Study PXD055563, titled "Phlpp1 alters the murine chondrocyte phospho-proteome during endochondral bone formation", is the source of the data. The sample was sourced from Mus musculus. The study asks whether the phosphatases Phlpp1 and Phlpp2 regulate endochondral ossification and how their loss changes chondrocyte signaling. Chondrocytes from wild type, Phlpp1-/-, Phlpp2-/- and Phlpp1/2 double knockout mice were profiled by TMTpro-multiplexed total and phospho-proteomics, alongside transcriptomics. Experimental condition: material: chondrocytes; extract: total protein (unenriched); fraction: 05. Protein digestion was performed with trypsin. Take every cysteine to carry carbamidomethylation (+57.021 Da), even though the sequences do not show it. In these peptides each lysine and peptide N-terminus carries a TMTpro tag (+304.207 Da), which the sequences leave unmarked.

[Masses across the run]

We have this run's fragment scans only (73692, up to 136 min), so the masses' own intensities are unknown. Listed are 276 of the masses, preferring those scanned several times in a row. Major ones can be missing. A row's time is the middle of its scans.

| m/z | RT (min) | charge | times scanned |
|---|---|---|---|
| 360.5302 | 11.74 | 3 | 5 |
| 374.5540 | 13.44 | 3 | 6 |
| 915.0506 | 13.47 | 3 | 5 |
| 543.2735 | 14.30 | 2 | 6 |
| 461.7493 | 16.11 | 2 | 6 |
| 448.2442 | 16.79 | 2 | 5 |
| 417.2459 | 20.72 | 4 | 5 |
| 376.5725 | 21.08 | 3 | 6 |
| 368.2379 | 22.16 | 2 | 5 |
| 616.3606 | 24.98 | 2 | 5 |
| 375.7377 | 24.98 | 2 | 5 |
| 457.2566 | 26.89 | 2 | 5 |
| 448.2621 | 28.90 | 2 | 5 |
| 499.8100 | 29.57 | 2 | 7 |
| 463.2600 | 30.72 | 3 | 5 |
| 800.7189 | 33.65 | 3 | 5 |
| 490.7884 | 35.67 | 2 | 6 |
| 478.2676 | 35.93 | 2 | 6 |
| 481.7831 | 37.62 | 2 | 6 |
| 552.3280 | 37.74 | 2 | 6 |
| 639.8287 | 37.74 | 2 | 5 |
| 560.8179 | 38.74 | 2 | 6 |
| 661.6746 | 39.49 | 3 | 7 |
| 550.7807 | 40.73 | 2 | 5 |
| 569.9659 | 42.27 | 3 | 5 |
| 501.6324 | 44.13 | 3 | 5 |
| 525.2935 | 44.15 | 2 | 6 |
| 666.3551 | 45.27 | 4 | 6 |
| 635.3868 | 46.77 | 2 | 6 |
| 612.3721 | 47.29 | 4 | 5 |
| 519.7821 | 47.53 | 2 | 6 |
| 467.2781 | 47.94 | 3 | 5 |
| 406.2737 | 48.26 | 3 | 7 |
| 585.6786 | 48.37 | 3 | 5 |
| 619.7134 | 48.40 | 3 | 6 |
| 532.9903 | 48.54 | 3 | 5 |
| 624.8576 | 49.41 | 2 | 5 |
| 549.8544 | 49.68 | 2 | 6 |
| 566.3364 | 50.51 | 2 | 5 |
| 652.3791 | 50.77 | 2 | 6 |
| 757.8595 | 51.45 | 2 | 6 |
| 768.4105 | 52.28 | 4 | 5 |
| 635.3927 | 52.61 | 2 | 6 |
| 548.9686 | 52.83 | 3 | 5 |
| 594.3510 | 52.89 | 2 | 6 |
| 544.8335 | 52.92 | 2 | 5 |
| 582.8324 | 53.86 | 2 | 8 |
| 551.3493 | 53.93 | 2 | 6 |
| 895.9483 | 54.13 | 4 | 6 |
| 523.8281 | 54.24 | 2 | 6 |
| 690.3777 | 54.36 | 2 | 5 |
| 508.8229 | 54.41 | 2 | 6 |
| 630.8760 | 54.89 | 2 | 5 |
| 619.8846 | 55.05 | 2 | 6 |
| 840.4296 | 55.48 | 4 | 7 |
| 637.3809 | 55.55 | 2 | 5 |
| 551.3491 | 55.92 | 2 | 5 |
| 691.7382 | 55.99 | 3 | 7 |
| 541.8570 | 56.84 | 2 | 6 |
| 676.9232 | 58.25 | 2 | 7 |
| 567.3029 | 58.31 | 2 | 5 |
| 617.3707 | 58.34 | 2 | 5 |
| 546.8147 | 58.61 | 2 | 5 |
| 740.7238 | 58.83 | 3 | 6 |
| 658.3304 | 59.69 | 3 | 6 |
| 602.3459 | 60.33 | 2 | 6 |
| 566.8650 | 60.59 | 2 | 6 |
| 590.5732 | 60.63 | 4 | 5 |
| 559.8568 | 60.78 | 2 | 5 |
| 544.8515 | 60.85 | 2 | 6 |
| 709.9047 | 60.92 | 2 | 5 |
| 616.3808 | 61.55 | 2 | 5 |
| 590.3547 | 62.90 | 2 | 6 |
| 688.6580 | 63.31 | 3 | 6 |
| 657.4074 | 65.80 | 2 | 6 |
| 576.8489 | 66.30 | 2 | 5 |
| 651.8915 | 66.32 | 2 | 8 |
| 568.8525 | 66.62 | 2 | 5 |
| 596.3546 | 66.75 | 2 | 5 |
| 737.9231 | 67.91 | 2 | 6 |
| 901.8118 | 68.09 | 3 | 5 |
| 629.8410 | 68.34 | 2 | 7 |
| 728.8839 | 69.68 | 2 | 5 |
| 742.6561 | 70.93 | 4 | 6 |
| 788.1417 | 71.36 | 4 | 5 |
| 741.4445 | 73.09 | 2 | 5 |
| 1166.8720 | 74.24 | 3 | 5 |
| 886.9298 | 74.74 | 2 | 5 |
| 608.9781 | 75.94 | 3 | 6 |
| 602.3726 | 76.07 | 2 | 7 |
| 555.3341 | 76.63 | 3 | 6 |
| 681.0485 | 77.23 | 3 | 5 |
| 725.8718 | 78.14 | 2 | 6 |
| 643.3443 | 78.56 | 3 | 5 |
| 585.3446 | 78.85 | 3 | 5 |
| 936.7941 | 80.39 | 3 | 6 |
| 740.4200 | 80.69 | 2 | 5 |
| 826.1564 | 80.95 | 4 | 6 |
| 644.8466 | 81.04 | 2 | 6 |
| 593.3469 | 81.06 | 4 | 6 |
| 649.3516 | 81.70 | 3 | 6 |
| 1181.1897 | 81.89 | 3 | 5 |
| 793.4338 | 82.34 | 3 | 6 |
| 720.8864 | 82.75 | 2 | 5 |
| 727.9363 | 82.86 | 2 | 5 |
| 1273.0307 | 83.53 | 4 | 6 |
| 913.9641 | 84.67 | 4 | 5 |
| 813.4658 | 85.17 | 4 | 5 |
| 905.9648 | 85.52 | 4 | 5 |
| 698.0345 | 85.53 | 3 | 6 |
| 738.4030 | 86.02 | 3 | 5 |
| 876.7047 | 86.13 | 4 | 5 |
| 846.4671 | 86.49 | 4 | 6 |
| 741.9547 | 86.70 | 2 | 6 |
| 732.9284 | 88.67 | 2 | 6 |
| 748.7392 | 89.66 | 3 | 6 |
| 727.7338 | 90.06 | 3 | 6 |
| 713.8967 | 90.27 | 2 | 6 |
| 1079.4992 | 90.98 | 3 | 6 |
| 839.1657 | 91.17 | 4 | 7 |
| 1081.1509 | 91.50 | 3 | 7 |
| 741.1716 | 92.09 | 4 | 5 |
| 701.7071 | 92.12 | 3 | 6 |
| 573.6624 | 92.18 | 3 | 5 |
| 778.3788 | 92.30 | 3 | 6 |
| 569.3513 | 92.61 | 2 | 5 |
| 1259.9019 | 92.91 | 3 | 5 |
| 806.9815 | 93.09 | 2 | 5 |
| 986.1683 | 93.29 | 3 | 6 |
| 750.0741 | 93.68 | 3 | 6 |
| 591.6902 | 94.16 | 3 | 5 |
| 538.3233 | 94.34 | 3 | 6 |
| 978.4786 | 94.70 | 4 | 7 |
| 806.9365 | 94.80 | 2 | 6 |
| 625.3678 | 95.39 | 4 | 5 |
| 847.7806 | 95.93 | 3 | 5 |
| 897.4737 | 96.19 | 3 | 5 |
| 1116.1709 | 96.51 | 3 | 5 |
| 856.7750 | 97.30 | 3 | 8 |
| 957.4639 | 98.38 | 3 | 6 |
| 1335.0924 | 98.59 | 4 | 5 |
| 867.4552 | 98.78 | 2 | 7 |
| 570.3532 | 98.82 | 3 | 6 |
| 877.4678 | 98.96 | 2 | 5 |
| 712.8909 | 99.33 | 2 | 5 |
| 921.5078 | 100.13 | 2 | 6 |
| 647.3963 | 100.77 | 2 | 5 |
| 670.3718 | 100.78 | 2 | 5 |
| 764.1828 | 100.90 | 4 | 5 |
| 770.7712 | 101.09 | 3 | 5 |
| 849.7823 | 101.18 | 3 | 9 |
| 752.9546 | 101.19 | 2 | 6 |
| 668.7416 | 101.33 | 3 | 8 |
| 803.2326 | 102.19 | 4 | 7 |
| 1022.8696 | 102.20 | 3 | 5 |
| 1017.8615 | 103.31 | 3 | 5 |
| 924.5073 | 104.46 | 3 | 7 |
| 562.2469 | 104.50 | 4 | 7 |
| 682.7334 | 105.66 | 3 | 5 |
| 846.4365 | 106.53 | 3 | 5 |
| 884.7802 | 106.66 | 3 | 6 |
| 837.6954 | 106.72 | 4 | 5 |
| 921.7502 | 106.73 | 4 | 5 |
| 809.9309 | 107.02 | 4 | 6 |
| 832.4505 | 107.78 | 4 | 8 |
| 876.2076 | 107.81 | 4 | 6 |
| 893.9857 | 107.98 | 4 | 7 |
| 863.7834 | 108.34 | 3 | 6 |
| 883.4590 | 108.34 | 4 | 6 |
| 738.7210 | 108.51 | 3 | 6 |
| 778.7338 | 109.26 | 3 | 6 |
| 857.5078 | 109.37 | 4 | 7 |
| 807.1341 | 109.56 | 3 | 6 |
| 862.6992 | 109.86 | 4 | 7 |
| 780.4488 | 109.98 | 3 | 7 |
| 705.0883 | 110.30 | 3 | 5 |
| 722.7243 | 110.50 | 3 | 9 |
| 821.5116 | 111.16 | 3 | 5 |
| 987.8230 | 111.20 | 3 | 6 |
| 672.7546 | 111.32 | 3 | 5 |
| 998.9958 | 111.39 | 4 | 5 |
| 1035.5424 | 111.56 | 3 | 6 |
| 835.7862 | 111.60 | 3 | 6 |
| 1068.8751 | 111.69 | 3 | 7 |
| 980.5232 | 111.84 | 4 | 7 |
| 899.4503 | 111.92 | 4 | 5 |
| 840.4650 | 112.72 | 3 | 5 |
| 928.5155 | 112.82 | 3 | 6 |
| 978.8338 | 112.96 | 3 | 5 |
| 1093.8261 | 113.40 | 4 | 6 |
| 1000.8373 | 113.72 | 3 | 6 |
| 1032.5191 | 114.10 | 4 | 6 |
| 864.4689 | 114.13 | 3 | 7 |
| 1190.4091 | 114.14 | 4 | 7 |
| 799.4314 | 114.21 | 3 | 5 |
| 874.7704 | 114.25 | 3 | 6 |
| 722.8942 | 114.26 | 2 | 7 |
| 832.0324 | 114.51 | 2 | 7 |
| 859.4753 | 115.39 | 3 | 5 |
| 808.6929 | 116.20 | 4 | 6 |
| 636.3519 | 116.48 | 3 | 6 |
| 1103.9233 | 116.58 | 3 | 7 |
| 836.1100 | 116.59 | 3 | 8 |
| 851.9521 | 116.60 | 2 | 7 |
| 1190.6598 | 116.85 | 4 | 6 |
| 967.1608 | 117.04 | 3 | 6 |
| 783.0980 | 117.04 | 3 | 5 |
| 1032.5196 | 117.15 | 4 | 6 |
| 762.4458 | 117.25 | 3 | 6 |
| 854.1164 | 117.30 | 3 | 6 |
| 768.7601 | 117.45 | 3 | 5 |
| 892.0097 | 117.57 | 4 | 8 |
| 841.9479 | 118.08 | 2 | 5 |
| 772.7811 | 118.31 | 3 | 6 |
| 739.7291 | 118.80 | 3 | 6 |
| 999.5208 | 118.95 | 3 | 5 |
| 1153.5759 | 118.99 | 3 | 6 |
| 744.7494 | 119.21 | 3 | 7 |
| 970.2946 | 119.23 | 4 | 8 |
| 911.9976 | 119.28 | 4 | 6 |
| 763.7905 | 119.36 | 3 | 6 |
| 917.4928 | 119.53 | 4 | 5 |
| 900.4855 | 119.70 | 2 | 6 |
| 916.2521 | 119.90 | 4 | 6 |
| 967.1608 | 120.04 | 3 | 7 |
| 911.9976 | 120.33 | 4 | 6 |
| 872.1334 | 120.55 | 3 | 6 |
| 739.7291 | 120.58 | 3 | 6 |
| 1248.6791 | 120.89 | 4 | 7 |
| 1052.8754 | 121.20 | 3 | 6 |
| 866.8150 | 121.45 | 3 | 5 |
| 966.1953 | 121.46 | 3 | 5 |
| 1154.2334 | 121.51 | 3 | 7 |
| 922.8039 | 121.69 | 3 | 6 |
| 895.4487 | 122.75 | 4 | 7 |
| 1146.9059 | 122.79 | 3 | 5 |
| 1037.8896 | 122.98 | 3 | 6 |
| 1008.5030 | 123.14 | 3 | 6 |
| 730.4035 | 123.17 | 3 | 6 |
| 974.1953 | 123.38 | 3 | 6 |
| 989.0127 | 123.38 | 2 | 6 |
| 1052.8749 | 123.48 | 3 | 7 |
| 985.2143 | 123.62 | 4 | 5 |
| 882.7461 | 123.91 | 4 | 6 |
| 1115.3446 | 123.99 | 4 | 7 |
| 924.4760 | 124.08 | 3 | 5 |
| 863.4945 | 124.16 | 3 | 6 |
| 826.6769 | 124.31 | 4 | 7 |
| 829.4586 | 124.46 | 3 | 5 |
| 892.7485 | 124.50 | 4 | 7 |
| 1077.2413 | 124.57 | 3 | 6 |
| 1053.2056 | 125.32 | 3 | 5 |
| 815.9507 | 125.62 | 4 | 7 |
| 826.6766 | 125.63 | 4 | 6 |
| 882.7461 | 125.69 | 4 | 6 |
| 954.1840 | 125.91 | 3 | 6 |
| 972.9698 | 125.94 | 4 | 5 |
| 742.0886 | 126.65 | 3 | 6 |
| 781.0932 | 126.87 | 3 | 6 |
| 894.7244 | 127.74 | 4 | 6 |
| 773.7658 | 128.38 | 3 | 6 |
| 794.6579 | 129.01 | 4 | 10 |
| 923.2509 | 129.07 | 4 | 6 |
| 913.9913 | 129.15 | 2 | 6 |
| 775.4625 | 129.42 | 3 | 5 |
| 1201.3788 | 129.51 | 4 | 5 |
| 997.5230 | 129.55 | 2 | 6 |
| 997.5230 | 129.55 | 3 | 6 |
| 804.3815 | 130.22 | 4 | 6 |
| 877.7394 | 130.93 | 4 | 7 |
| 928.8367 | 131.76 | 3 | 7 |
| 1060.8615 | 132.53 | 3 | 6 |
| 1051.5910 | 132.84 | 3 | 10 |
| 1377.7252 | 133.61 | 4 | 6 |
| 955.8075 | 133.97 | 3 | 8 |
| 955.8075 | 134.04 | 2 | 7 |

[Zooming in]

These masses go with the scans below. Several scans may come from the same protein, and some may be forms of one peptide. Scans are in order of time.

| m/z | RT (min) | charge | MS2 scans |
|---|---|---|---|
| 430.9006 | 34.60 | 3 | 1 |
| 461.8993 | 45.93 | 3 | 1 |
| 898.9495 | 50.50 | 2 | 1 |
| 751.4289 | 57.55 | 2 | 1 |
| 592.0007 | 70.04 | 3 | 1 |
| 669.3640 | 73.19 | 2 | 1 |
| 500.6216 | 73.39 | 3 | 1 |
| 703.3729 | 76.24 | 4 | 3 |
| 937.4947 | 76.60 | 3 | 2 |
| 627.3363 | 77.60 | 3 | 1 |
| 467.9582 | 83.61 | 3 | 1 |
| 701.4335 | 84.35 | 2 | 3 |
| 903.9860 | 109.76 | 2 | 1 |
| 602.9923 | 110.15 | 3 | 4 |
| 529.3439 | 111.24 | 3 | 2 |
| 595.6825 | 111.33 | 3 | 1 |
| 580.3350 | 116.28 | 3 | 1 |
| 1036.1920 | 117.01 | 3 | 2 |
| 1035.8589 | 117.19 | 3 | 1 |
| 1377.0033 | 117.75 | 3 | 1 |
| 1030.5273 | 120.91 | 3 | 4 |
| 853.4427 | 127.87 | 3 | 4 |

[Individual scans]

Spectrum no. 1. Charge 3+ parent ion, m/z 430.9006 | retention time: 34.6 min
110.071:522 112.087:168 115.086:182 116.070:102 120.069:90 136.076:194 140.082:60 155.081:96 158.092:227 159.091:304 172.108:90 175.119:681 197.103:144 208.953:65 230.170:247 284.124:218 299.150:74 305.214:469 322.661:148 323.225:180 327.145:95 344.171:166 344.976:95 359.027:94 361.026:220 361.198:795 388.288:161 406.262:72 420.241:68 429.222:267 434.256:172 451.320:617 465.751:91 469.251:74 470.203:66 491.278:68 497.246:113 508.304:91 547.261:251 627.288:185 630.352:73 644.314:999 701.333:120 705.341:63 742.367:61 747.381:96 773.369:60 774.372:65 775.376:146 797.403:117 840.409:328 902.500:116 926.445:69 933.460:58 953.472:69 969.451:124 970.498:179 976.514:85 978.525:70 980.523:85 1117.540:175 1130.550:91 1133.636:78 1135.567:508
Explained peaks: y1 at 175.119, y2 at 361.198, y4 at 547.261, y5 at 644.314, y5++ at 322.661, y7++ at 429.222, b1 at 434.256, b2 at 491.278, b6++ at 465.751, y1-NH3 at 158.092, y2-NH3 at 344.171, y5-NH3 at 627.288, y7-NH3 at 840.409, b3-NH3 at 630.352, a1 at 406.262, internal-PG at 155.081, internal-PGE at 284.124, internal-PGEW at 470.203, R-NH3 immonium at 112.087, W immonium at 159.091, whole tag at 305.214
First choice: EGRPGEWR
Match probability: 99%
Source protein: Proline and serine-rich protein 2 (Proser2, Q8C5R2)

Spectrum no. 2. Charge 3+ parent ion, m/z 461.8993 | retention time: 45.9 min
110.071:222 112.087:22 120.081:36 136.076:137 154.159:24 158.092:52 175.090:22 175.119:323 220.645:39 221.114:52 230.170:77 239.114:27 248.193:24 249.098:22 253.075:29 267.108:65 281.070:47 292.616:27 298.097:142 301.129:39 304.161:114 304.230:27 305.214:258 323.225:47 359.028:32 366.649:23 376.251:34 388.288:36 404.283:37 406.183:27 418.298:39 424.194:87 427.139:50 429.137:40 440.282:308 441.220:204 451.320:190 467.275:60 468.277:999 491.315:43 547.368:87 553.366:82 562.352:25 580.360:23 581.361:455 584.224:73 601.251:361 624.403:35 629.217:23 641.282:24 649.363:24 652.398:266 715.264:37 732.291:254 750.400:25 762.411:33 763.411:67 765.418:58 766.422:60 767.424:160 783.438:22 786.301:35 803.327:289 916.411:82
Explained peaks: y1 at 175.119, y2 at 304.161, y3 at 441.220, y3++ at 221.114, y4 at 601.251, y4++ at 301.129, y5 at 732.291, y5++ at 366.649, y6 at 803.327, y7 at 916.411, b1 at 468.277, b2 at 581.361, b3 at 652.398, b4 at 783.438, y1-NH3 at 158.092, y3-NH3 at 424.194, y4-NH3 at 584.224, y4-NH3++ at 292.616, y5-NH3 at 715.264, y6-NH3 at 786.301, a1 at 440.282, a2 at 553.366, a3 at 624.403, internal-HE-CO at 239.114, internal-HE-H2O at 249.098, internal-HE at 267.108, internal-CH at 298.097, internal-CHE at 427.139, internal-MCH at 429.137, H immonium at 110.071, R-NH3 immonium at 112.087, Y immonium at 136.076, whole tag at 305.214
First choice: YIAMCHER
Match probability: 99%
Source protein: DNA replication licensing factor MCM7 (Mcm7, Q61881)

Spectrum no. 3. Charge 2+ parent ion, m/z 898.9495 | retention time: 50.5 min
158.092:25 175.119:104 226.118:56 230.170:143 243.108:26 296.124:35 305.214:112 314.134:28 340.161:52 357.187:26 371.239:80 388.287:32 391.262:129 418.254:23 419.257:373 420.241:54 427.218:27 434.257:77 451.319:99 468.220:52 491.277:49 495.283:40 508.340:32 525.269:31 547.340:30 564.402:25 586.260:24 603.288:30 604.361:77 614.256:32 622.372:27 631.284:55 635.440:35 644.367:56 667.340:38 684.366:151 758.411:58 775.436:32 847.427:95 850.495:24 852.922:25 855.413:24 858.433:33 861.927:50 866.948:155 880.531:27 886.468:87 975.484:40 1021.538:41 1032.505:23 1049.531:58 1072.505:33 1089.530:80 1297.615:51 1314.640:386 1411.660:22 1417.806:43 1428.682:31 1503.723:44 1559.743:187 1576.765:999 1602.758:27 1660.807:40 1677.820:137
Explained peaks: y1 at 175.119, b1 at 419.257, b3 at 644.367, b4 at 758.411, b5 at 886.468, b6 at 1049.531, y1-NH3 at 158.092, y3-CH4SO at 371.239, y6-CH4SO at 684.366, y7-CH4SO at 847.427, y8-CH4SO at 975.484, y9-CH4SO at 1089.530, y11-CH4SO at 1314.640, b6-NH3 at 1032.505, a1 at 391.262, a6 at 1021.538, p-CH4SO++ at 866.948, whole tag at 305.214
First choice: NPQNQYPSELM[+15.9949]R
Match probability: 99%
Source protein: DNA replication licensing factor MCM7 (Mcm7, Q61881)

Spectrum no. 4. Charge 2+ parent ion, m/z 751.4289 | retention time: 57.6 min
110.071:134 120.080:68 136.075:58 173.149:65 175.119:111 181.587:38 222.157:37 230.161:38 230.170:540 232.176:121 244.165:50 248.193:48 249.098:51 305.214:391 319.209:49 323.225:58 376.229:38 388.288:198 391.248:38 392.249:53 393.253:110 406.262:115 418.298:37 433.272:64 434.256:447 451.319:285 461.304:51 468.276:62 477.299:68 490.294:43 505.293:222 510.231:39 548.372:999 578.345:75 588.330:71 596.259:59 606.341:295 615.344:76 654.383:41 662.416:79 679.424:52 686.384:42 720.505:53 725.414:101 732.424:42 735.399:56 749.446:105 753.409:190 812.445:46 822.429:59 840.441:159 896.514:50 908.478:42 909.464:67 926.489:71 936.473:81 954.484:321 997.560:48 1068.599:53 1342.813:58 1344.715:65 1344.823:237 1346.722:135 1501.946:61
Explained peaks: y1 at 451.319, y2 at 548.372, y3 at 662.416, y4 at 749.446, y5 at 896.514, y6 at 997.560, y7 at 1068.599, b1 at 434.256, b2 at 505.293, b3 at 606.341, b4 at 753.409, b5 at 840.441, b6 at 954.484, y4-NH3 at 732.424, b3-H2O at 588.330, b4-H2O at 735.399, b5-H2O at 822.429, b6-H2O at 936.473, a1 at 406.262, a2 at 477.299, a3 at 578.345, a4 at 725.414, a5 at 812.445, a6 at 926.489, F immonium at 120.080, whole tag at 305.214
First choice: EATFSNPK
Match probability: 99%
Source protein: Cold shock domain-containing protein E1 (Csde1, Q91W50)

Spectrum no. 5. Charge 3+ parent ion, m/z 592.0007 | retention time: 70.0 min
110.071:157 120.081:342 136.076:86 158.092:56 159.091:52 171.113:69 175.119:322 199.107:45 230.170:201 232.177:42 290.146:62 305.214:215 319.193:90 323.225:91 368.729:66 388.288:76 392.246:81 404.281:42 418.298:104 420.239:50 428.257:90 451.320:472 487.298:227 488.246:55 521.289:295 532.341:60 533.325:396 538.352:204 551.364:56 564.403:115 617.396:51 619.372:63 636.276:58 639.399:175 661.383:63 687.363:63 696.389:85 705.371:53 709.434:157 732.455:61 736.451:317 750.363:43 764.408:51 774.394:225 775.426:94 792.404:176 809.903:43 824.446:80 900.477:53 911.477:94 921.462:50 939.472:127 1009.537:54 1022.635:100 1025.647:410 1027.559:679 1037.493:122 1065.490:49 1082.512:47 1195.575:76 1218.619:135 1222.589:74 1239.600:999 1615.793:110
Explained peaks: y1 at 451.320, y2 at 538.352, y3 at 639.399, y4 at 736.451, y4++ at 368.729, b1 at 392.246, b2 at 521.289, b4 at 705.371, b5 at 792.404, b6 at 939.472, b4-H2O at 687.363, b5-H2O at 774.394, b6-H2O at 921.462, a5 at 764.408, a6 at 911.477, F immonium at 120.081, whole tag at 305.214
First choice: SEPSSFVPTSK
Match probability: 99%
Source protein: Proline and serine-rich protein 2 (Proser2, Q8C5R2)

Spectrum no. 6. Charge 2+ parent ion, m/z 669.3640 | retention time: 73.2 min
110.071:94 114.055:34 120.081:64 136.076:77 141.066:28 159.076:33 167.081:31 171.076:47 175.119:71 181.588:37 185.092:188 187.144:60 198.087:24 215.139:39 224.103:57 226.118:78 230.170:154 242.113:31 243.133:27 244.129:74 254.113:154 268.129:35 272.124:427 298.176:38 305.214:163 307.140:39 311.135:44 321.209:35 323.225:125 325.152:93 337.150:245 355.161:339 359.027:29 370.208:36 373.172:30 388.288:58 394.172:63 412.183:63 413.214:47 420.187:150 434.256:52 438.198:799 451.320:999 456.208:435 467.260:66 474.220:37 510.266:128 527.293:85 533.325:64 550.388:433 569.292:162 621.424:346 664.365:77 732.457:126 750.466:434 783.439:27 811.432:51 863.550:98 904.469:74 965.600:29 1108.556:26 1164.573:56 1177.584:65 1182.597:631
Explained peaks: y1 at 175.119, y5 at 527.293, y8 at 904.469, b1 at 434.256, b2 at 533.325, b3 at 664.365, b4 at 811.432, y4-NH3 at 413.214, y5-NH3 at 510.266, a4 at 783.439, F immonium at 120.081, whole tag at 305.214
First choice: EVMFPPGTR
Match probability: 90%
Source protein: RNA-binding protein Musashi homolog 2 (Msi2, Q920Q6)

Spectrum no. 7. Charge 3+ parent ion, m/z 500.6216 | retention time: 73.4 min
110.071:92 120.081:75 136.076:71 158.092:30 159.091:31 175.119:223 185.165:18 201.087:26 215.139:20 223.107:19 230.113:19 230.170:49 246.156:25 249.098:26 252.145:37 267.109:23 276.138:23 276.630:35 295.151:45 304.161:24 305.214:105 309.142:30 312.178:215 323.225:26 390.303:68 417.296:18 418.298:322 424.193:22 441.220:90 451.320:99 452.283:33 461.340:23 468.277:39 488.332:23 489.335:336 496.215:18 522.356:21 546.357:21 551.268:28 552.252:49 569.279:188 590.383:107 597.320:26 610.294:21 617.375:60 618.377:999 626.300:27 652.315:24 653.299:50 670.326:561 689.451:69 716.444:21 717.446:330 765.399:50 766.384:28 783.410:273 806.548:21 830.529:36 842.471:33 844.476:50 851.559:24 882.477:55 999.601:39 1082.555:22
Explained peaks: y1 at 175.119, y2 at 312.178, y3 at 441.220, y4 at 569.279, y5 at 670.326, y6 at 783.410, y7 at 882.477, y9 at 1082.555, b1 at 418.298, b2 at 489.335, b3 at 618.377, b4 at 717.446, b5 at 830.529, y1-NH3 at 158.092, y2-NH3 at 295.151, y3-NH3 at 424.193, y4-H2O at 551.268, y4-NH3 at 552.252, y4-H2O++ at 276.138, y4-NH3++ at 276.630, y5-H2O at 652.315, y5-NH3 at 653.299, y6-H2O at 765.399, y6-NH3 at 766.384, a1 at 390.303, a2 at 461.340, a3 at 590.383, a4 at 689.451, internal-AE at 201.087, internal-LT at 215.139, internal-TQ at 230.113, internal-EH-H2O at 249.098, internal-EH at 267.109, internal-TQEH at 496.215, H immonium at 110.071, whole tag at 305.214
First choice: LAEVLTQEHR
Match probability: 99%
Source protein: Nucleolar protein 6 (Nol6, Q8R5K4)

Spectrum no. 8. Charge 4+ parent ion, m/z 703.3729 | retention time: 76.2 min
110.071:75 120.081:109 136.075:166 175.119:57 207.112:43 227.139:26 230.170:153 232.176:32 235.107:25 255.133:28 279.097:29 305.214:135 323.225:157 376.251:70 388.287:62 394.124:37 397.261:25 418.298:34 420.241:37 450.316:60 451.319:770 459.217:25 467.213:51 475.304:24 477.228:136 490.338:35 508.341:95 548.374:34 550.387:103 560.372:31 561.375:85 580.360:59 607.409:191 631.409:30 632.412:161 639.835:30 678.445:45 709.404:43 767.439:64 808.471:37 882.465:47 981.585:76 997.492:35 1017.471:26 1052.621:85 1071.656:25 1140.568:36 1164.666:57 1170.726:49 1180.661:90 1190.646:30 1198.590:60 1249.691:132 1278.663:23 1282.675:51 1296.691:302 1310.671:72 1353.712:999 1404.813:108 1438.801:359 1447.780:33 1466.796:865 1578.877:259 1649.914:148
Explained peaks: y1 at 451.319, y2 at 550.387, y3 at 607.409, y4 at 767.439, y5 at 882.465, y6 at 997.492, b1 at 420.241, b3 at 981.585, b4 at 1052.621, b6 at 1296.691, b7 at 1353.712, b8 at 1466.796, a8 at 1438.801, internal-AY-CO at 207.112, internal-AY at 235.107, internal-YD at 279.097, internal-YDD at 394.124, Y immonium at 136.075, whole tag at 305.214
First choice: DKEAEDGIIAYDDCGVK
Match probability: 99%
Source protein: Cold shock domain-containing protein E1 (Csde1, Q91W50)

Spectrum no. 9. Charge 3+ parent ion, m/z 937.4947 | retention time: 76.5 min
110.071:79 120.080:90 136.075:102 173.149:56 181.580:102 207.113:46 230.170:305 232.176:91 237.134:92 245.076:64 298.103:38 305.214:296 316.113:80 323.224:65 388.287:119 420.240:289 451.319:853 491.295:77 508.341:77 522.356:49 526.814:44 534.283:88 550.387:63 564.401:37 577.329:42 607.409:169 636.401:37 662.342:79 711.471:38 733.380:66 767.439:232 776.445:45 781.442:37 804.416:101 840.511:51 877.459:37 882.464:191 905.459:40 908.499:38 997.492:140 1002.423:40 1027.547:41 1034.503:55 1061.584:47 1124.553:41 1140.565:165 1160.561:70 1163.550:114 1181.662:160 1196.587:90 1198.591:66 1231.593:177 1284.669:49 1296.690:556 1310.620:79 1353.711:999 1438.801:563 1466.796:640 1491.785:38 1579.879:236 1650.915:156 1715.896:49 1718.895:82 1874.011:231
The same neutral mass as scan 8, at another charge and at about the same time. Recurring here: that scan's b7, b8, y1, y2, y3, y4, y5 and y6.
Explained peaks: y1 at 451.319, y2 at 550.387, y3 at 607.409, y4 at 767.439, y5 at 882.464, y6 at 997.492, y7 at 1160.561, y8 at 1231.593, b1 at 420.240, b3++ at 491.295, b4++ at 526.814, b5 at 1181.662, b6 at 1296.690, b7 at 1353.711, b8 at 1466.796, b9 at 1579.879, b10 at 1650.915, b9-H2O++ at 781.442, a8 at 1438.801, internal-ED at 245.076, internal-AED-H2O at 298.103, internal-AED at 316.113, Y immonium at 136.075, whole tag at 305.214
First choice: DKEAEDGIIAYDDCGVK
Match probability: 99%
Source protein: Cold shock domain-containing protein E1 (Csde1, Q91W50)

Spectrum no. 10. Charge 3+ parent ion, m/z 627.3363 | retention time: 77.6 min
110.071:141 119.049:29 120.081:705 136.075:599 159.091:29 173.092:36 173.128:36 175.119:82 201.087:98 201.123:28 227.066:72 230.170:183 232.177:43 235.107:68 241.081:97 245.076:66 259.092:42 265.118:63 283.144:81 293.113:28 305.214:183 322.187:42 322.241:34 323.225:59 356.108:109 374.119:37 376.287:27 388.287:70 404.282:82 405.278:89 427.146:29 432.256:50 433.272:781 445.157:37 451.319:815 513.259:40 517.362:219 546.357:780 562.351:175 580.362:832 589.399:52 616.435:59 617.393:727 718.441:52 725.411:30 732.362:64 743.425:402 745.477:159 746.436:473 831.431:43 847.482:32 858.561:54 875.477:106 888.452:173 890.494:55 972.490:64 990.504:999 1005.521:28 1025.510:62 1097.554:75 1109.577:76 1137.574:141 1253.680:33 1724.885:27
Explained peaks: y1 at 451.319, y2 at 580.362, y3 at 743.425, y4 at 890.494, y5 at 1005.521, b1 at 433.272, b2 at 546.357, b3 at 617.393, b4 at 746.436, b5 at 875.477, b6 at 990.504, b7 at 1137.574, y2-H2O at 562.351, y3-H2O at 725.411, b6-H2O at 972.490, a1 at 405.278, a3 at 589.399, a4 at 718.441, a5 at 847.482, a7 at 1109.577, internal-AE-CO at 173.092, internal-AE at 201.087, internal-ED-H2O at 227.066, internal-EE-H2O at 241.081, internal-ED at 245.076, internal-EE at 259.092, internal-YE-CO at 265.118, internal-YE at 293.113, internal-EED-H2O at 356.108, internal-EED at 374.119, internal-AEED at 445.157, F immonium at 120.081, Y immonium at 136.075, whole tag at 305.214
First choice: QIAEEDFYEK
Match probability: 99%
Source protein: DNA replication licensing factor MCM7 (Mcm7, Q61881)

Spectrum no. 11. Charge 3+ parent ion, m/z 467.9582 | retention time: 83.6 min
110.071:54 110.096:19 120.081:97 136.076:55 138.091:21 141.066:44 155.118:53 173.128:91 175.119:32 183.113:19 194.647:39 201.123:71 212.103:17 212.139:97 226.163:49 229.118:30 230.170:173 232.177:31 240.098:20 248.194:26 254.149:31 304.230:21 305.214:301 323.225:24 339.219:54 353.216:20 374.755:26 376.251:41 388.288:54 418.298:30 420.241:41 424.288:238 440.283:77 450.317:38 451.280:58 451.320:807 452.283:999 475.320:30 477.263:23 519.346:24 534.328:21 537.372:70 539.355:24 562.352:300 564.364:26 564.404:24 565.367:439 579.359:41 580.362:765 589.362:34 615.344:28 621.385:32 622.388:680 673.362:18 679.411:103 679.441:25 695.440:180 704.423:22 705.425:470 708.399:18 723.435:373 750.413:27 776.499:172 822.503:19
Explained peaks: y1 at 451.320, y1++ at 226.163, y2 at 580.362, b1 at 452.283, b2 at 565.367, b3 at 622.388, b4 at 723.435, b5 at 822.503, y2-H2O at 562.352, b4-H2O at 705.425, a1 at 424.288, a2 at 537.372, a4 at 695.440, internal-TV-CO at 173.128, internal-TV-H2O at 183.113, internal-TV at 201.123, internal-VE at 229.118, F immonium at 120.081, whole tag at 305.214
First choice: FLGTVEK
Match probability: 99%
Source protein: Cold shock domain-containing protein E1 (Csde1, Q91W50)

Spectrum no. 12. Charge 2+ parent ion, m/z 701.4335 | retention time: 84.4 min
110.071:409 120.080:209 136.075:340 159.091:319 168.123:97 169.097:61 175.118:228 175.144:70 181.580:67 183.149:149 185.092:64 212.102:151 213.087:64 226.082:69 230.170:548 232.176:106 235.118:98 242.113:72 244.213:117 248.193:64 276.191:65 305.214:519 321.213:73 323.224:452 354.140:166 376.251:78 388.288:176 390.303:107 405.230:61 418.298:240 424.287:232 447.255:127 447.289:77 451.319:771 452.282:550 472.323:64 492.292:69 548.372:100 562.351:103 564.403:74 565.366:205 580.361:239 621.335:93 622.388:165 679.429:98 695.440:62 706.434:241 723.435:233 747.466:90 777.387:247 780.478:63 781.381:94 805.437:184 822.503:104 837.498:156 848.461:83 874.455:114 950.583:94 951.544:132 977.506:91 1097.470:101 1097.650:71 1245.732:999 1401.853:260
Same neutral mass as scan 11, at another charge. The peaks in common include scan 11's b1, b2, b3, b4, b5, y1 and y2.
Explained peaks: y1 at 451.319, y2 at 580.361, y3 at 679.429, y4 at 780.478, y5 at 837.498, y6 at 950.583, b1 at 452.282, b2 at 565.366, b3 at 622.388, b4 at 723.435, b5 at 822.503, b6 at 951.544, y2-H2O at 562.351, a1 at 424.287, a4 at 695.440, p at 1401.853, F immonium at 120.080, whole tag at 305.214
First choice: FLGTVEK
Match probability: 99%
Source protein: Cold shock domain-containing protein E1 (Csde1, Q91W50)

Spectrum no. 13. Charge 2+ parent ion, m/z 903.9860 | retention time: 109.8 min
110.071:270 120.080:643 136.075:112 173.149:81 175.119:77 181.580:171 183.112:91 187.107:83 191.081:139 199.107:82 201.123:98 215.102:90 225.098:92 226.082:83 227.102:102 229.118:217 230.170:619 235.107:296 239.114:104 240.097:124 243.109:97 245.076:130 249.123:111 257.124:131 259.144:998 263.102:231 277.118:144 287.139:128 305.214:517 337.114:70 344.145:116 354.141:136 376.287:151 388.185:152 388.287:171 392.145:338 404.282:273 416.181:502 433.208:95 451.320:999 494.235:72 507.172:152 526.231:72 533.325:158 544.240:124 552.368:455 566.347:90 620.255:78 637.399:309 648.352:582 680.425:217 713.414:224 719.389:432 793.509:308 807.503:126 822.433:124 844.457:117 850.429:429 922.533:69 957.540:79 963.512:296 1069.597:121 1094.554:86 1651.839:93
Explained peaks: y1 at 451.320, y2 at 566.347, y3 at 713.414, y4 at 844.457, y5 at 957.540, b1 at 404.282, b2 at 533.325, b3 at 648.352, b4 at 719.389, b5 at 850.429, b6 at 963.512, b7 at 1094.554, a1 at 376.287, a5 at 822.433, F immonium at 120.080, whole tag at 305.214
First choice: VEDAMLMFDK
Match probability: 99%
Source protein: RNA-binding protein Musashi homolog 2 (Msi2, Q920Q6)

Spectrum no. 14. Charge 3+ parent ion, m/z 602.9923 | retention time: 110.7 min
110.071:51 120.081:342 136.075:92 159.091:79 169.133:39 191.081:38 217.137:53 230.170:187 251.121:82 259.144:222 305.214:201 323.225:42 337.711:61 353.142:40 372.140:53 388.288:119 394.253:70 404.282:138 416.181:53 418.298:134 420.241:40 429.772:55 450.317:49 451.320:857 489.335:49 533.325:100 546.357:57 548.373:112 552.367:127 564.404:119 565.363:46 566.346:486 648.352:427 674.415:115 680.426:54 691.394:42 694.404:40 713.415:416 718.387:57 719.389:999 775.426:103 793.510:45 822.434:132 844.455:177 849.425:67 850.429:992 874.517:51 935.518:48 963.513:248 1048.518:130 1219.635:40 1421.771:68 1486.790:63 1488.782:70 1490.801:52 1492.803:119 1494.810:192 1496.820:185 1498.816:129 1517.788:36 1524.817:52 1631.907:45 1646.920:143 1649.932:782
Same neutral mass as scan 13, in a different charge state. Shared peaks include scan 13's b3, b4, b5, b6, y1, y2, y3 and y4.
Explained peaks: y1 at 451.320, y2 at 566.346, y3 at 713.415, y4 at 844.455, b1 at 404.282, b2 at 533.325, b3 at 648.352, b4 at 719.389, b5 at 850.429, b6 at 963.513, a4 at 691.394, a5 at 822.434, a6 at 935.518, F immonium at 120.081, whole tag at 305.214
First choice: VEDAMLMFDK
Match probability: 99%
Source protein: RNA-binding protein Musashi homolog 2 (Msi2, Q920Q6)

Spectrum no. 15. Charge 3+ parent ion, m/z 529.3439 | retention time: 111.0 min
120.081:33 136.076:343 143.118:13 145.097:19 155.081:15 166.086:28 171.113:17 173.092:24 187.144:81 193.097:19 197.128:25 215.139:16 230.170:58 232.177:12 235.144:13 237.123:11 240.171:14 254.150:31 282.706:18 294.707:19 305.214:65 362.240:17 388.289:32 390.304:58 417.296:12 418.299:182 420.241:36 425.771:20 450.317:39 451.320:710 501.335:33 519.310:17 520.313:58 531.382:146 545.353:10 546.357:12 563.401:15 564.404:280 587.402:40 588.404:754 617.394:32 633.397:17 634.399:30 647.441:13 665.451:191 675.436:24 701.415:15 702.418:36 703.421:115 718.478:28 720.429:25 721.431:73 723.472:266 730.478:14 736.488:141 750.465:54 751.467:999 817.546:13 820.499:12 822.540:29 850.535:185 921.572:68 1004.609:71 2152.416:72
Explained peaks: y1 at 451.320, y2 at 564.404, y2++ at 282.706, y3 at 665.451, y4 at 736.488, b1 at 418.299, b2 at 531.382, b3 at 588.404, b4 at 751.467, b5 at 850.535, b6 at 921.572, y3-H2O at 647.441, y4-H2O at 718.478, y5-H2O at 817.546, b7-H2O at 1004.609, a1 at 390.304, a4 at 723.472, a5 at 822.540, internal-LG-CO at 143.118, internal-AT-CO at 145.097, internal-AT-H2O at 155.081, internal-LG at 171.113, internal-AT at 173.092, internal-TL-CO at 187.144, internal-TL-H2O at 197.128, internal-TL at 215.139, Y immonium at 136.076, whole tag at 305.214
First choice: LLGYVATLK
Match probability: 99%
Source protein: Cold shock domain-containing protein E1 (Csde1, Q91W50)

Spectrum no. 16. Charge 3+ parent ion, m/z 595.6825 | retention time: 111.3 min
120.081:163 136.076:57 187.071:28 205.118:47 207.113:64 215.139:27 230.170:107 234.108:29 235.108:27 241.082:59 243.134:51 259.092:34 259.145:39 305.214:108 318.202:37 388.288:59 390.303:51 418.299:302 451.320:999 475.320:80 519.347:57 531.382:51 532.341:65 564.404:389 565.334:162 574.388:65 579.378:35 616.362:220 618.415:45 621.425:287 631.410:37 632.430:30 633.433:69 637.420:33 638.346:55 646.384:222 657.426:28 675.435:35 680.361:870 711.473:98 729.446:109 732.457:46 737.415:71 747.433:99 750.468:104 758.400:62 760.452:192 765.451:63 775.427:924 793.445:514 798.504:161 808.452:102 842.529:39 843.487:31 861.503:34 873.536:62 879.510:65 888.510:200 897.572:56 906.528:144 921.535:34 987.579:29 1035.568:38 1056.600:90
Explained peaks: y1 at 451.320, y2 at 564.404, y3 at 621.425, y4 at 750.468, y5 at 879.510, b1 at 418.299, b2 at 565.334, b3 at 680.361, b4 at 793.445, b5 at 906.528, b6 at 1035.568, y4-H2O at 732.457, y5-H2O at 861.503, b3-CH4SO at 616.362, b4-CH4SO at 729.446, b4-H2O at 775.427, b5-CH4SO at 842.529, b5-H2O at 888.510, a1 at 390.303, a4 at 765.451, internal-EG at 187.071, internal-LE-CO at 215.139, internal-EE-H2O at 241.082, internal-LE at 243.134, internal-EE at 259.092, whole tag at 305.214
First choice: LM[+15.9949]DLLEEGLK
Match probability: 99%
Source protein: Arginine--tRNA ligase, cytoplasmic (Rars1, Q9D0I9)

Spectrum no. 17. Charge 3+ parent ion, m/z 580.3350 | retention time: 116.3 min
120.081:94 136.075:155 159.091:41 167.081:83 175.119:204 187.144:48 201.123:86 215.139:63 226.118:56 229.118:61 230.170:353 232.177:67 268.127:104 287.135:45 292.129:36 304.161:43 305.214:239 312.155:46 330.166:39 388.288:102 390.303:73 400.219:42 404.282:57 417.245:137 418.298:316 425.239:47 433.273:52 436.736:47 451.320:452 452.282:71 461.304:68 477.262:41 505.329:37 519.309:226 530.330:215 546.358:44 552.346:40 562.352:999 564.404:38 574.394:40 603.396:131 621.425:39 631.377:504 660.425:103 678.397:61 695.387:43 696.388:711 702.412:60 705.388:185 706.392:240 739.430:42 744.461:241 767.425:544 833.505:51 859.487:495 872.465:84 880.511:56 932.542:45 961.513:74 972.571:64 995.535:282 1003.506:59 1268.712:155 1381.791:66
Explained peaks: y1 at 175.119, y2 at 304.161, y3 at 417.245, y4 at 530.330, y5 at 631.377, y6 at 744.461, y7 at 859.487, y8 at 972.571, b1 at 418.298, b3 at 696.388, b4 at 767.425, b5 at 880.511, b6 at 995.535, y2-NH3 at 287.135, y3-NH3 at 400.219, a1 at 390.303, a4 at 739.430, internal-IT-CO at 187.144, internal-LD-CO at 201.123, internal-IT at 215.139, internal-LD at 229.118, internal-DIT-H2O at 312.155, internal-DIT at 330.166, Y immonium at 136.075, whole tag at 305.214
First choice: IYDALDITLIER
Match probability: 99%
Source protein: Arginine--tRNA ligase, cytoplasmic (Rars1, Q9D0I9)

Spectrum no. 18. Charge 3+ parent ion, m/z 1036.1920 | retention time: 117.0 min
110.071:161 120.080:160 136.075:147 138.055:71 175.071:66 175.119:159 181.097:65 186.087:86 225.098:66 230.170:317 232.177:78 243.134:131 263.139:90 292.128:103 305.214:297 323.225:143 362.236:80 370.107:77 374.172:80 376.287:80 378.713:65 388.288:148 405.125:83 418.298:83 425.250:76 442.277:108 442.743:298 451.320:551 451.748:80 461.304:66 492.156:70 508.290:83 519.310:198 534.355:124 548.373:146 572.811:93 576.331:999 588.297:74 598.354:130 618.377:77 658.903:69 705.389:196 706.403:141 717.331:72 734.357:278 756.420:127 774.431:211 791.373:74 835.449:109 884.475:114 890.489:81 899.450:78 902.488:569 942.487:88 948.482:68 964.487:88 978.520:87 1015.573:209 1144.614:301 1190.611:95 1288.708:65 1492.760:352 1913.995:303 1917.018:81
Explained peaks: y1 at 451.320, y2 at 598.354, y5 at 899.450, b1 at 362.236, b2 at 461.304, b3 at 576.331, b5 at 774.431, b6 at 902.488, b7 at 1015.573, b8 at 1144.614, b11 at 1492.760, y2-CH4SO at 534.355, y4-CH4SO at 706.403, y5-CH4SO at 835.449, y6-CH4SO at 964.487, b5-H2O at 756.420, b6-H2O at 884.475, internal-MIE at 374.172, Y immonium at 136.075, whole tag at 305.214
First choice: GVDPTQIEYQGMIEIVEEGDM[+15.9949]K at M+1
Match probability: 99%
Source protein: Cold shock domain-containing protein E1 (Csde1, Q91W50)

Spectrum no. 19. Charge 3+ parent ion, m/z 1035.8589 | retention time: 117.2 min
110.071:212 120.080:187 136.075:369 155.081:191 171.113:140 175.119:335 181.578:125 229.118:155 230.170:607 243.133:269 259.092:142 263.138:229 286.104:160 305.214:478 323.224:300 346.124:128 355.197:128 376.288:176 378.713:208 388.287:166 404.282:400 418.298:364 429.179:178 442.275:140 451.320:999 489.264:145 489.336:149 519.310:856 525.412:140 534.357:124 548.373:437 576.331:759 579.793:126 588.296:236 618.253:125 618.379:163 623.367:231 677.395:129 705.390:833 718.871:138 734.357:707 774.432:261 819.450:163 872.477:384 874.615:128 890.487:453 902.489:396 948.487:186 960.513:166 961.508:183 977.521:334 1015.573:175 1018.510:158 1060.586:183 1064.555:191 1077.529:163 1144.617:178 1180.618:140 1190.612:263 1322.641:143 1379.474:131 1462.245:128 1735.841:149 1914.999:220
Explained peaks: y1 at 451.320, b3 at 576.331, b5 at 774.432, b6 at 902.489, b7 at 1015.573, b8 at 1144.617, b13-NH3 at 1735.841, Y immonium at 136.075, whole tag at 305.214
First choice: GVDPTQIEYQGM[+15.9949]IEIVEEGDMK
Match probability: 45%
Other contenders: GVDPTQIEYQGMIEIVEEGDM[+15.9949]K (45%)
Too few site-determining ions to place the modification firmly.
Source protein: Cold shock domain-containing protein E1 (Csde1, Q91W50)

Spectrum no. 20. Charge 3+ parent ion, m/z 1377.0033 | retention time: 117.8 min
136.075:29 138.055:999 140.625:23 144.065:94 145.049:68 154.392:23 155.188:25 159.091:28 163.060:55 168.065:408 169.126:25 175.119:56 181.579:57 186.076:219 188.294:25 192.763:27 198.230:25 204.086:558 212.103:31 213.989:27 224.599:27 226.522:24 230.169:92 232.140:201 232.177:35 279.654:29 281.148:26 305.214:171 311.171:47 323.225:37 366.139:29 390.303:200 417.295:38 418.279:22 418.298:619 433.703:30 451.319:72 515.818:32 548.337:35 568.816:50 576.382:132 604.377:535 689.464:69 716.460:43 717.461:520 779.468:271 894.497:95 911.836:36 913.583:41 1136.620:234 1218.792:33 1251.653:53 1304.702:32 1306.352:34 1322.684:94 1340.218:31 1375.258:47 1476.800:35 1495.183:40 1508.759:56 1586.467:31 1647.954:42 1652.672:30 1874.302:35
Explained peaks: y1 at 175.119, y2 at 232.140, y4 at 779.468, y5 at 894.497, y7 at 1136.620, y7++ at 568.816, y8 at 1251.653, y9 at 1322.684, y10 at 1508.759, b1 at 418.298, b2 at 604.377, b3 at 717.461, b5 at 913.583, a1 at 390.303, a2 at 576.382, a3 at 689.464, ox HexNAc fragment at 138.055, ox HexNAc fragment at 144.065, ox HexNAc-2H2O at 168.065, ox HexNAc-H2O at 186.076, ox HexNAc at 204.086, ox HexHexNAc at 366.139, Y0++ at 1375.258, Y1++ at 1476.800, internal-PVN at 311.171, internal-DK at 548.337, W immonium at 159.091, whole tag at 305.214
First choice: LWLPVN[+1378.4757]LTWADLEDKDGR at M+1
Match probability: 90%
Source protein: Ceramide synthase 2 (Cers2, Q924Z4)

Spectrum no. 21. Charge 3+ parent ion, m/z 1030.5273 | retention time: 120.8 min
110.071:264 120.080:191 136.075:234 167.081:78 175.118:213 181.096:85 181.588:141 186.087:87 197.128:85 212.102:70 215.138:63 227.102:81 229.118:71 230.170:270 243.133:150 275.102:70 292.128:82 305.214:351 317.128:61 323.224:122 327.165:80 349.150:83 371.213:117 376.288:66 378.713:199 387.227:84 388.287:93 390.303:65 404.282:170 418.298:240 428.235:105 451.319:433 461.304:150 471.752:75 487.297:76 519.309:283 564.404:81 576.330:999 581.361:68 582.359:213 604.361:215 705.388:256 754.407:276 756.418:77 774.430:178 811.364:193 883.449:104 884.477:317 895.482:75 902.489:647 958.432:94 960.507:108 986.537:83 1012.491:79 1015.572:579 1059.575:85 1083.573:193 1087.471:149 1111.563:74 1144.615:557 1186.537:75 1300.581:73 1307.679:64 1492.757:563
Explained peaks: y1 at 451.319, y2 at 582.359, y4 at 754.407, y5 at 883.449, y6 at 1012.491, y7 at 1111.563, b2 at 461.304, b3 at 576.330, b5 at 774.430, b6 at 902.489, b7 at 1015.572, b8 at 1144.615, b9 at 1307.679, b11 at 1492.757, b5-H2O at 756.418, b6-H2O at 884.477, internal-QG at 186.087, internal-IE-CO at 215.138, internal-VE at 229.118, internal-IE at 243.133, internal-YQ at 292.128, internal-QGM at 317.128, internal-PTQ at 327.165, internal-YQG at 349.150, Y immonium at 136.075, whole tag at 305.214
First choice: GVDPTQIEYQGMIEIVEEGDMK
Match probability: 99%
Source protein: Cold shock domain-containing protein E1 (Csde1, Q91W50)

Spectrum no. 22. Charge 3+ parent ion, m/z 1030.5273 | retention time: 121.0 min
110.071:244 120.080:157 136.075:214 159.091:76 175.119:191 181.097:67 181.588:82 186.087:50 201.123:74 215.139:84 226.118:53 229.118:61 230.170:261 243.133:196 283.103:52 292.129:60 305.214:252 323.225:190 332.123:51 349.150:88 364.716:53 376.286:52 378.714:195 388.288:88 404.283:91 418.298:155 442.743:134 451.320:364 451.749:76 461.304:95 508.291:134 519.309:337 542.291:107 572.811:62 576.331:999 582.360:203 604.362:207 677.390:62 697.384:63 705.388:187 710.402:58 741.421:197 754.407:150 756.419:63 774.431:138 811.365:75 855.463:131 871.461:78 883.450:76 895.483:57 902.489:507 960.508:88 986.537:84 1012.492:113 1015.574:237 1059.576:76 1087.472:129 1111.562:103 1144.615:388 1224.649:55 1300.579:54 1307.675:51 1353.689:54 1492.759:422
The same precursor as scan 21 and at about the same time. Shared peaks include scan 21's b9, b11, y1, y2, y4, y5, y6 and y7.
Explained peaks: y1 at 451.320, y2 at 582.360, y3 at 697.384, y4 at 754.407, y5 at 883.450, y6 at 1012.492, y7 at 1111.562, y8 at 1224.649, y9 at 1353.689, b2 at 461.304, b3 at 576.331, b5 at 774.431, b6 at 902.489, b7 at 1015.574, b8 at 1144.615, b9 at 1307.675, b11 at 1492.759, b5-H2O at 756.419, internal-QG at 186.087, internal-VE-CO at 201.123, internal-IE-CO at 215.139, internal-VE at 229.118, internal-IE at 243.133, internal-YQ at 292.129, internal-YQG at 349.150, Y immonium at 136.075, whole tag at 305.214
First choice: GVDPTQIEYQGMIEIVEEGDMK
Match probability: 99%
Source protein: Cold shock domain-containing protein E1 (Csde1, Q91W50)

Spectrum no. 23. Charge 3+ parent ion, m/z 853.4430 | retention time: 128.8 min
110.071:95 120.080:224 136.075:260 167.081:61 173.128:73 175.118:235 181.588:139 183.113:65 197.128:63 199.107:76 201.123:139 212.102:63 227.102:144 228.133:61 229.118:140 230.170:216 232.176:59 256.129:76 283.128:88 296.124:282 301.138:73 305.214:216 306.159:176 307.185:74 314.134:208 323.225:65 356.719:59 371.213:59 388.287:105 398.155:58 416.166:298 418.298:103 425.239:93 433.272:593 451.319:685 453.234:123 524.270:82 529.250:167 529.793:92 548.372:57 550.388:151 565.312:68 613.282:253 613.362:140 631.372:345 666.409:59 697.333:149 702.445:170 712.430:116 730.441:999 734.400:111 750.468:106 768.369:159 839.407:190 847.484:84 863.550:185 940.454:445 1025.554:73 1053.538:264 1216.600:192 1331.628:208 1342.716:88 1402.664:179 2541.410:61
Explained peaks: y1 at 175.118, y2 at 306.159, y5 at 697.333, y6 at 768.369, y7 at 839.407, y8 at 940.454, y9 at 1053.538, y10 at 1216.600, y11 at 1331.628, y12 at 1402.664, b1 at 433.272, b3 at 631.372, b4 at 730.441, b10 at 1342.716, b3-H2O at 613.362, b4-H2O at 712.430, b7-H2O at 1025.554, a4 at 702.445, internal-TV-CO at 173.128, internal-TV-H2O at 183.113, internal-VP at 197.128, internal-PT at 199.107, internal-TV at 201.123, internal-PE at 227.102, internal-VE at 229.118, internal-PES-H2O at 296.124, internal-PES at 314.134, internal-PTVPE at 524.270, internal-PESLAD at 613.282, Y immonium at 136.075, whole tag at 305.214
First choice: QPTVPESLADYITAAYVEMR
Match probability: 99%
Source protein: DNA replication licensing factor MCM7 (Mcm7, Q61881)

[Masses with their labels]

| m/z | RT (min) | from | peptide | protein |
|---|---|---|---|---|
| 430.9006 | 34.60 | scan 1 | EGRPGEWR | Proser2 |
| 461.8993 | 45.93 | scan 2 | YIAMCHER | Mcm7 |
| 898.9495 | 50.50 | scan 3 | NPQNQYPSELM[+15.9949]R | Mcm7 |
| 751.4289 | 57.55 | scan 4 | EATFSNPK | Csde1 |
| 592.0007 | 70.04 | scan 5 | SEPSSFVPTSK | Proser2 |
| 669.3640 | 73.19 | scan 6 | EVMFPPGTR | Msi2 |
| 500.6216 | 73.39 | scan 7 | LAEVLTQEHR | Nol6 |
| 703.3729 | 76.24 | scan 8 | DKEAEDGIIAYDDCGVK | Csde1 |
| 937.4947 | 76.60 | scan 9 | DKEAEDGIIAYDDCGVK | Csde1 |
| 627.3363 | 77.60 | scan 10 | QIAEEDFYEK | Mcm7 |
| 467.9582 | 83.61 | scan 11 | FLGTVEK | Csde1 |
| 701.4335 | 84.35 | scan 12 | FLGTVEK | Csde1 |
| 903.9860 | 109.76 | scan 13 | VEDAMLMFDK | Msi2 |
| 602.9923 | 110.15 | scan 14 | VEDAMLMFDK | Msi2 |
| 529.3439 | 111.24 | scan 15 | LLGYVATLK | Csde1 |
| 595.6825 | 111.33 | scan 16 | LM[+15.9949]DLLEEGLK | Rars1 |
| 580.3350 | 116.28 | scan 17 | IYDALDITLIER | Rars1 |
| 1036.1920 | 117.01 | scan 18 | GVDPTQIEYQGMIEIVEEGDM[+15.9949]K at M+1 | Csde1 |
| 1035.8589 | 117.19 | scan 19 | GVDPTQIEYQGM[+15.9949]IEIVEEGDMK (site uncertain) | Csde1 |
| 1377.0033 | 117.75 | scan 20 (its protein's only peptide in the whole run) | LWLPVN[+1378.4757]LTWADLEDKDGR at M+1 | Cers2 (rests on one peptide) |
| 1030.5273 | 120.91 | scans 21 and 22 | GVDPTQIEYQGMIEIVEEGDMK | Csde1 |
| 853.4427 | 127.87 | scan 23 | QPTVPESLADYITAAYVEMR | Mcm7 |

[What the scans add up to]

- Scans 1 and 5: 2 peptides of Proline and serine-rich protein 2 (Proser2, Q8C5R2). These scans cover residues 227-234 and 381-391 of its 471 residues.
- Scans 2, 3, 10 and 23: 4 peptides of DNA replication licensing factor MCM7 (Mcm7, Q61881). These scans cover residues 121-132, 326-335 and 562-589 of its 719 residues.
- Scans 4, 8, 9, 11, 12, 15, 18, 19, 21 and 22: 5 peptides of Cold shock domain-containing protein E1 (Csde1, Q91W50). These scans cover residues 428-442, 451-467, 519-527 and 607-628 of its 798 residues.
- Scans 6, 13 and 14: 2 peptides of RNA-binding protein Musashi homolog 2 (Msi2, Q920Q6). These scans cover residues 136-145 and 189-197 of its 346 residues.
- Scans 16 and 17: 2 peptides of Arginine--tRNA ligase, cytoplasmic (Rars1, Q9D0I9). These scans cover residues 322-333 and 462-471 of its 660 residues.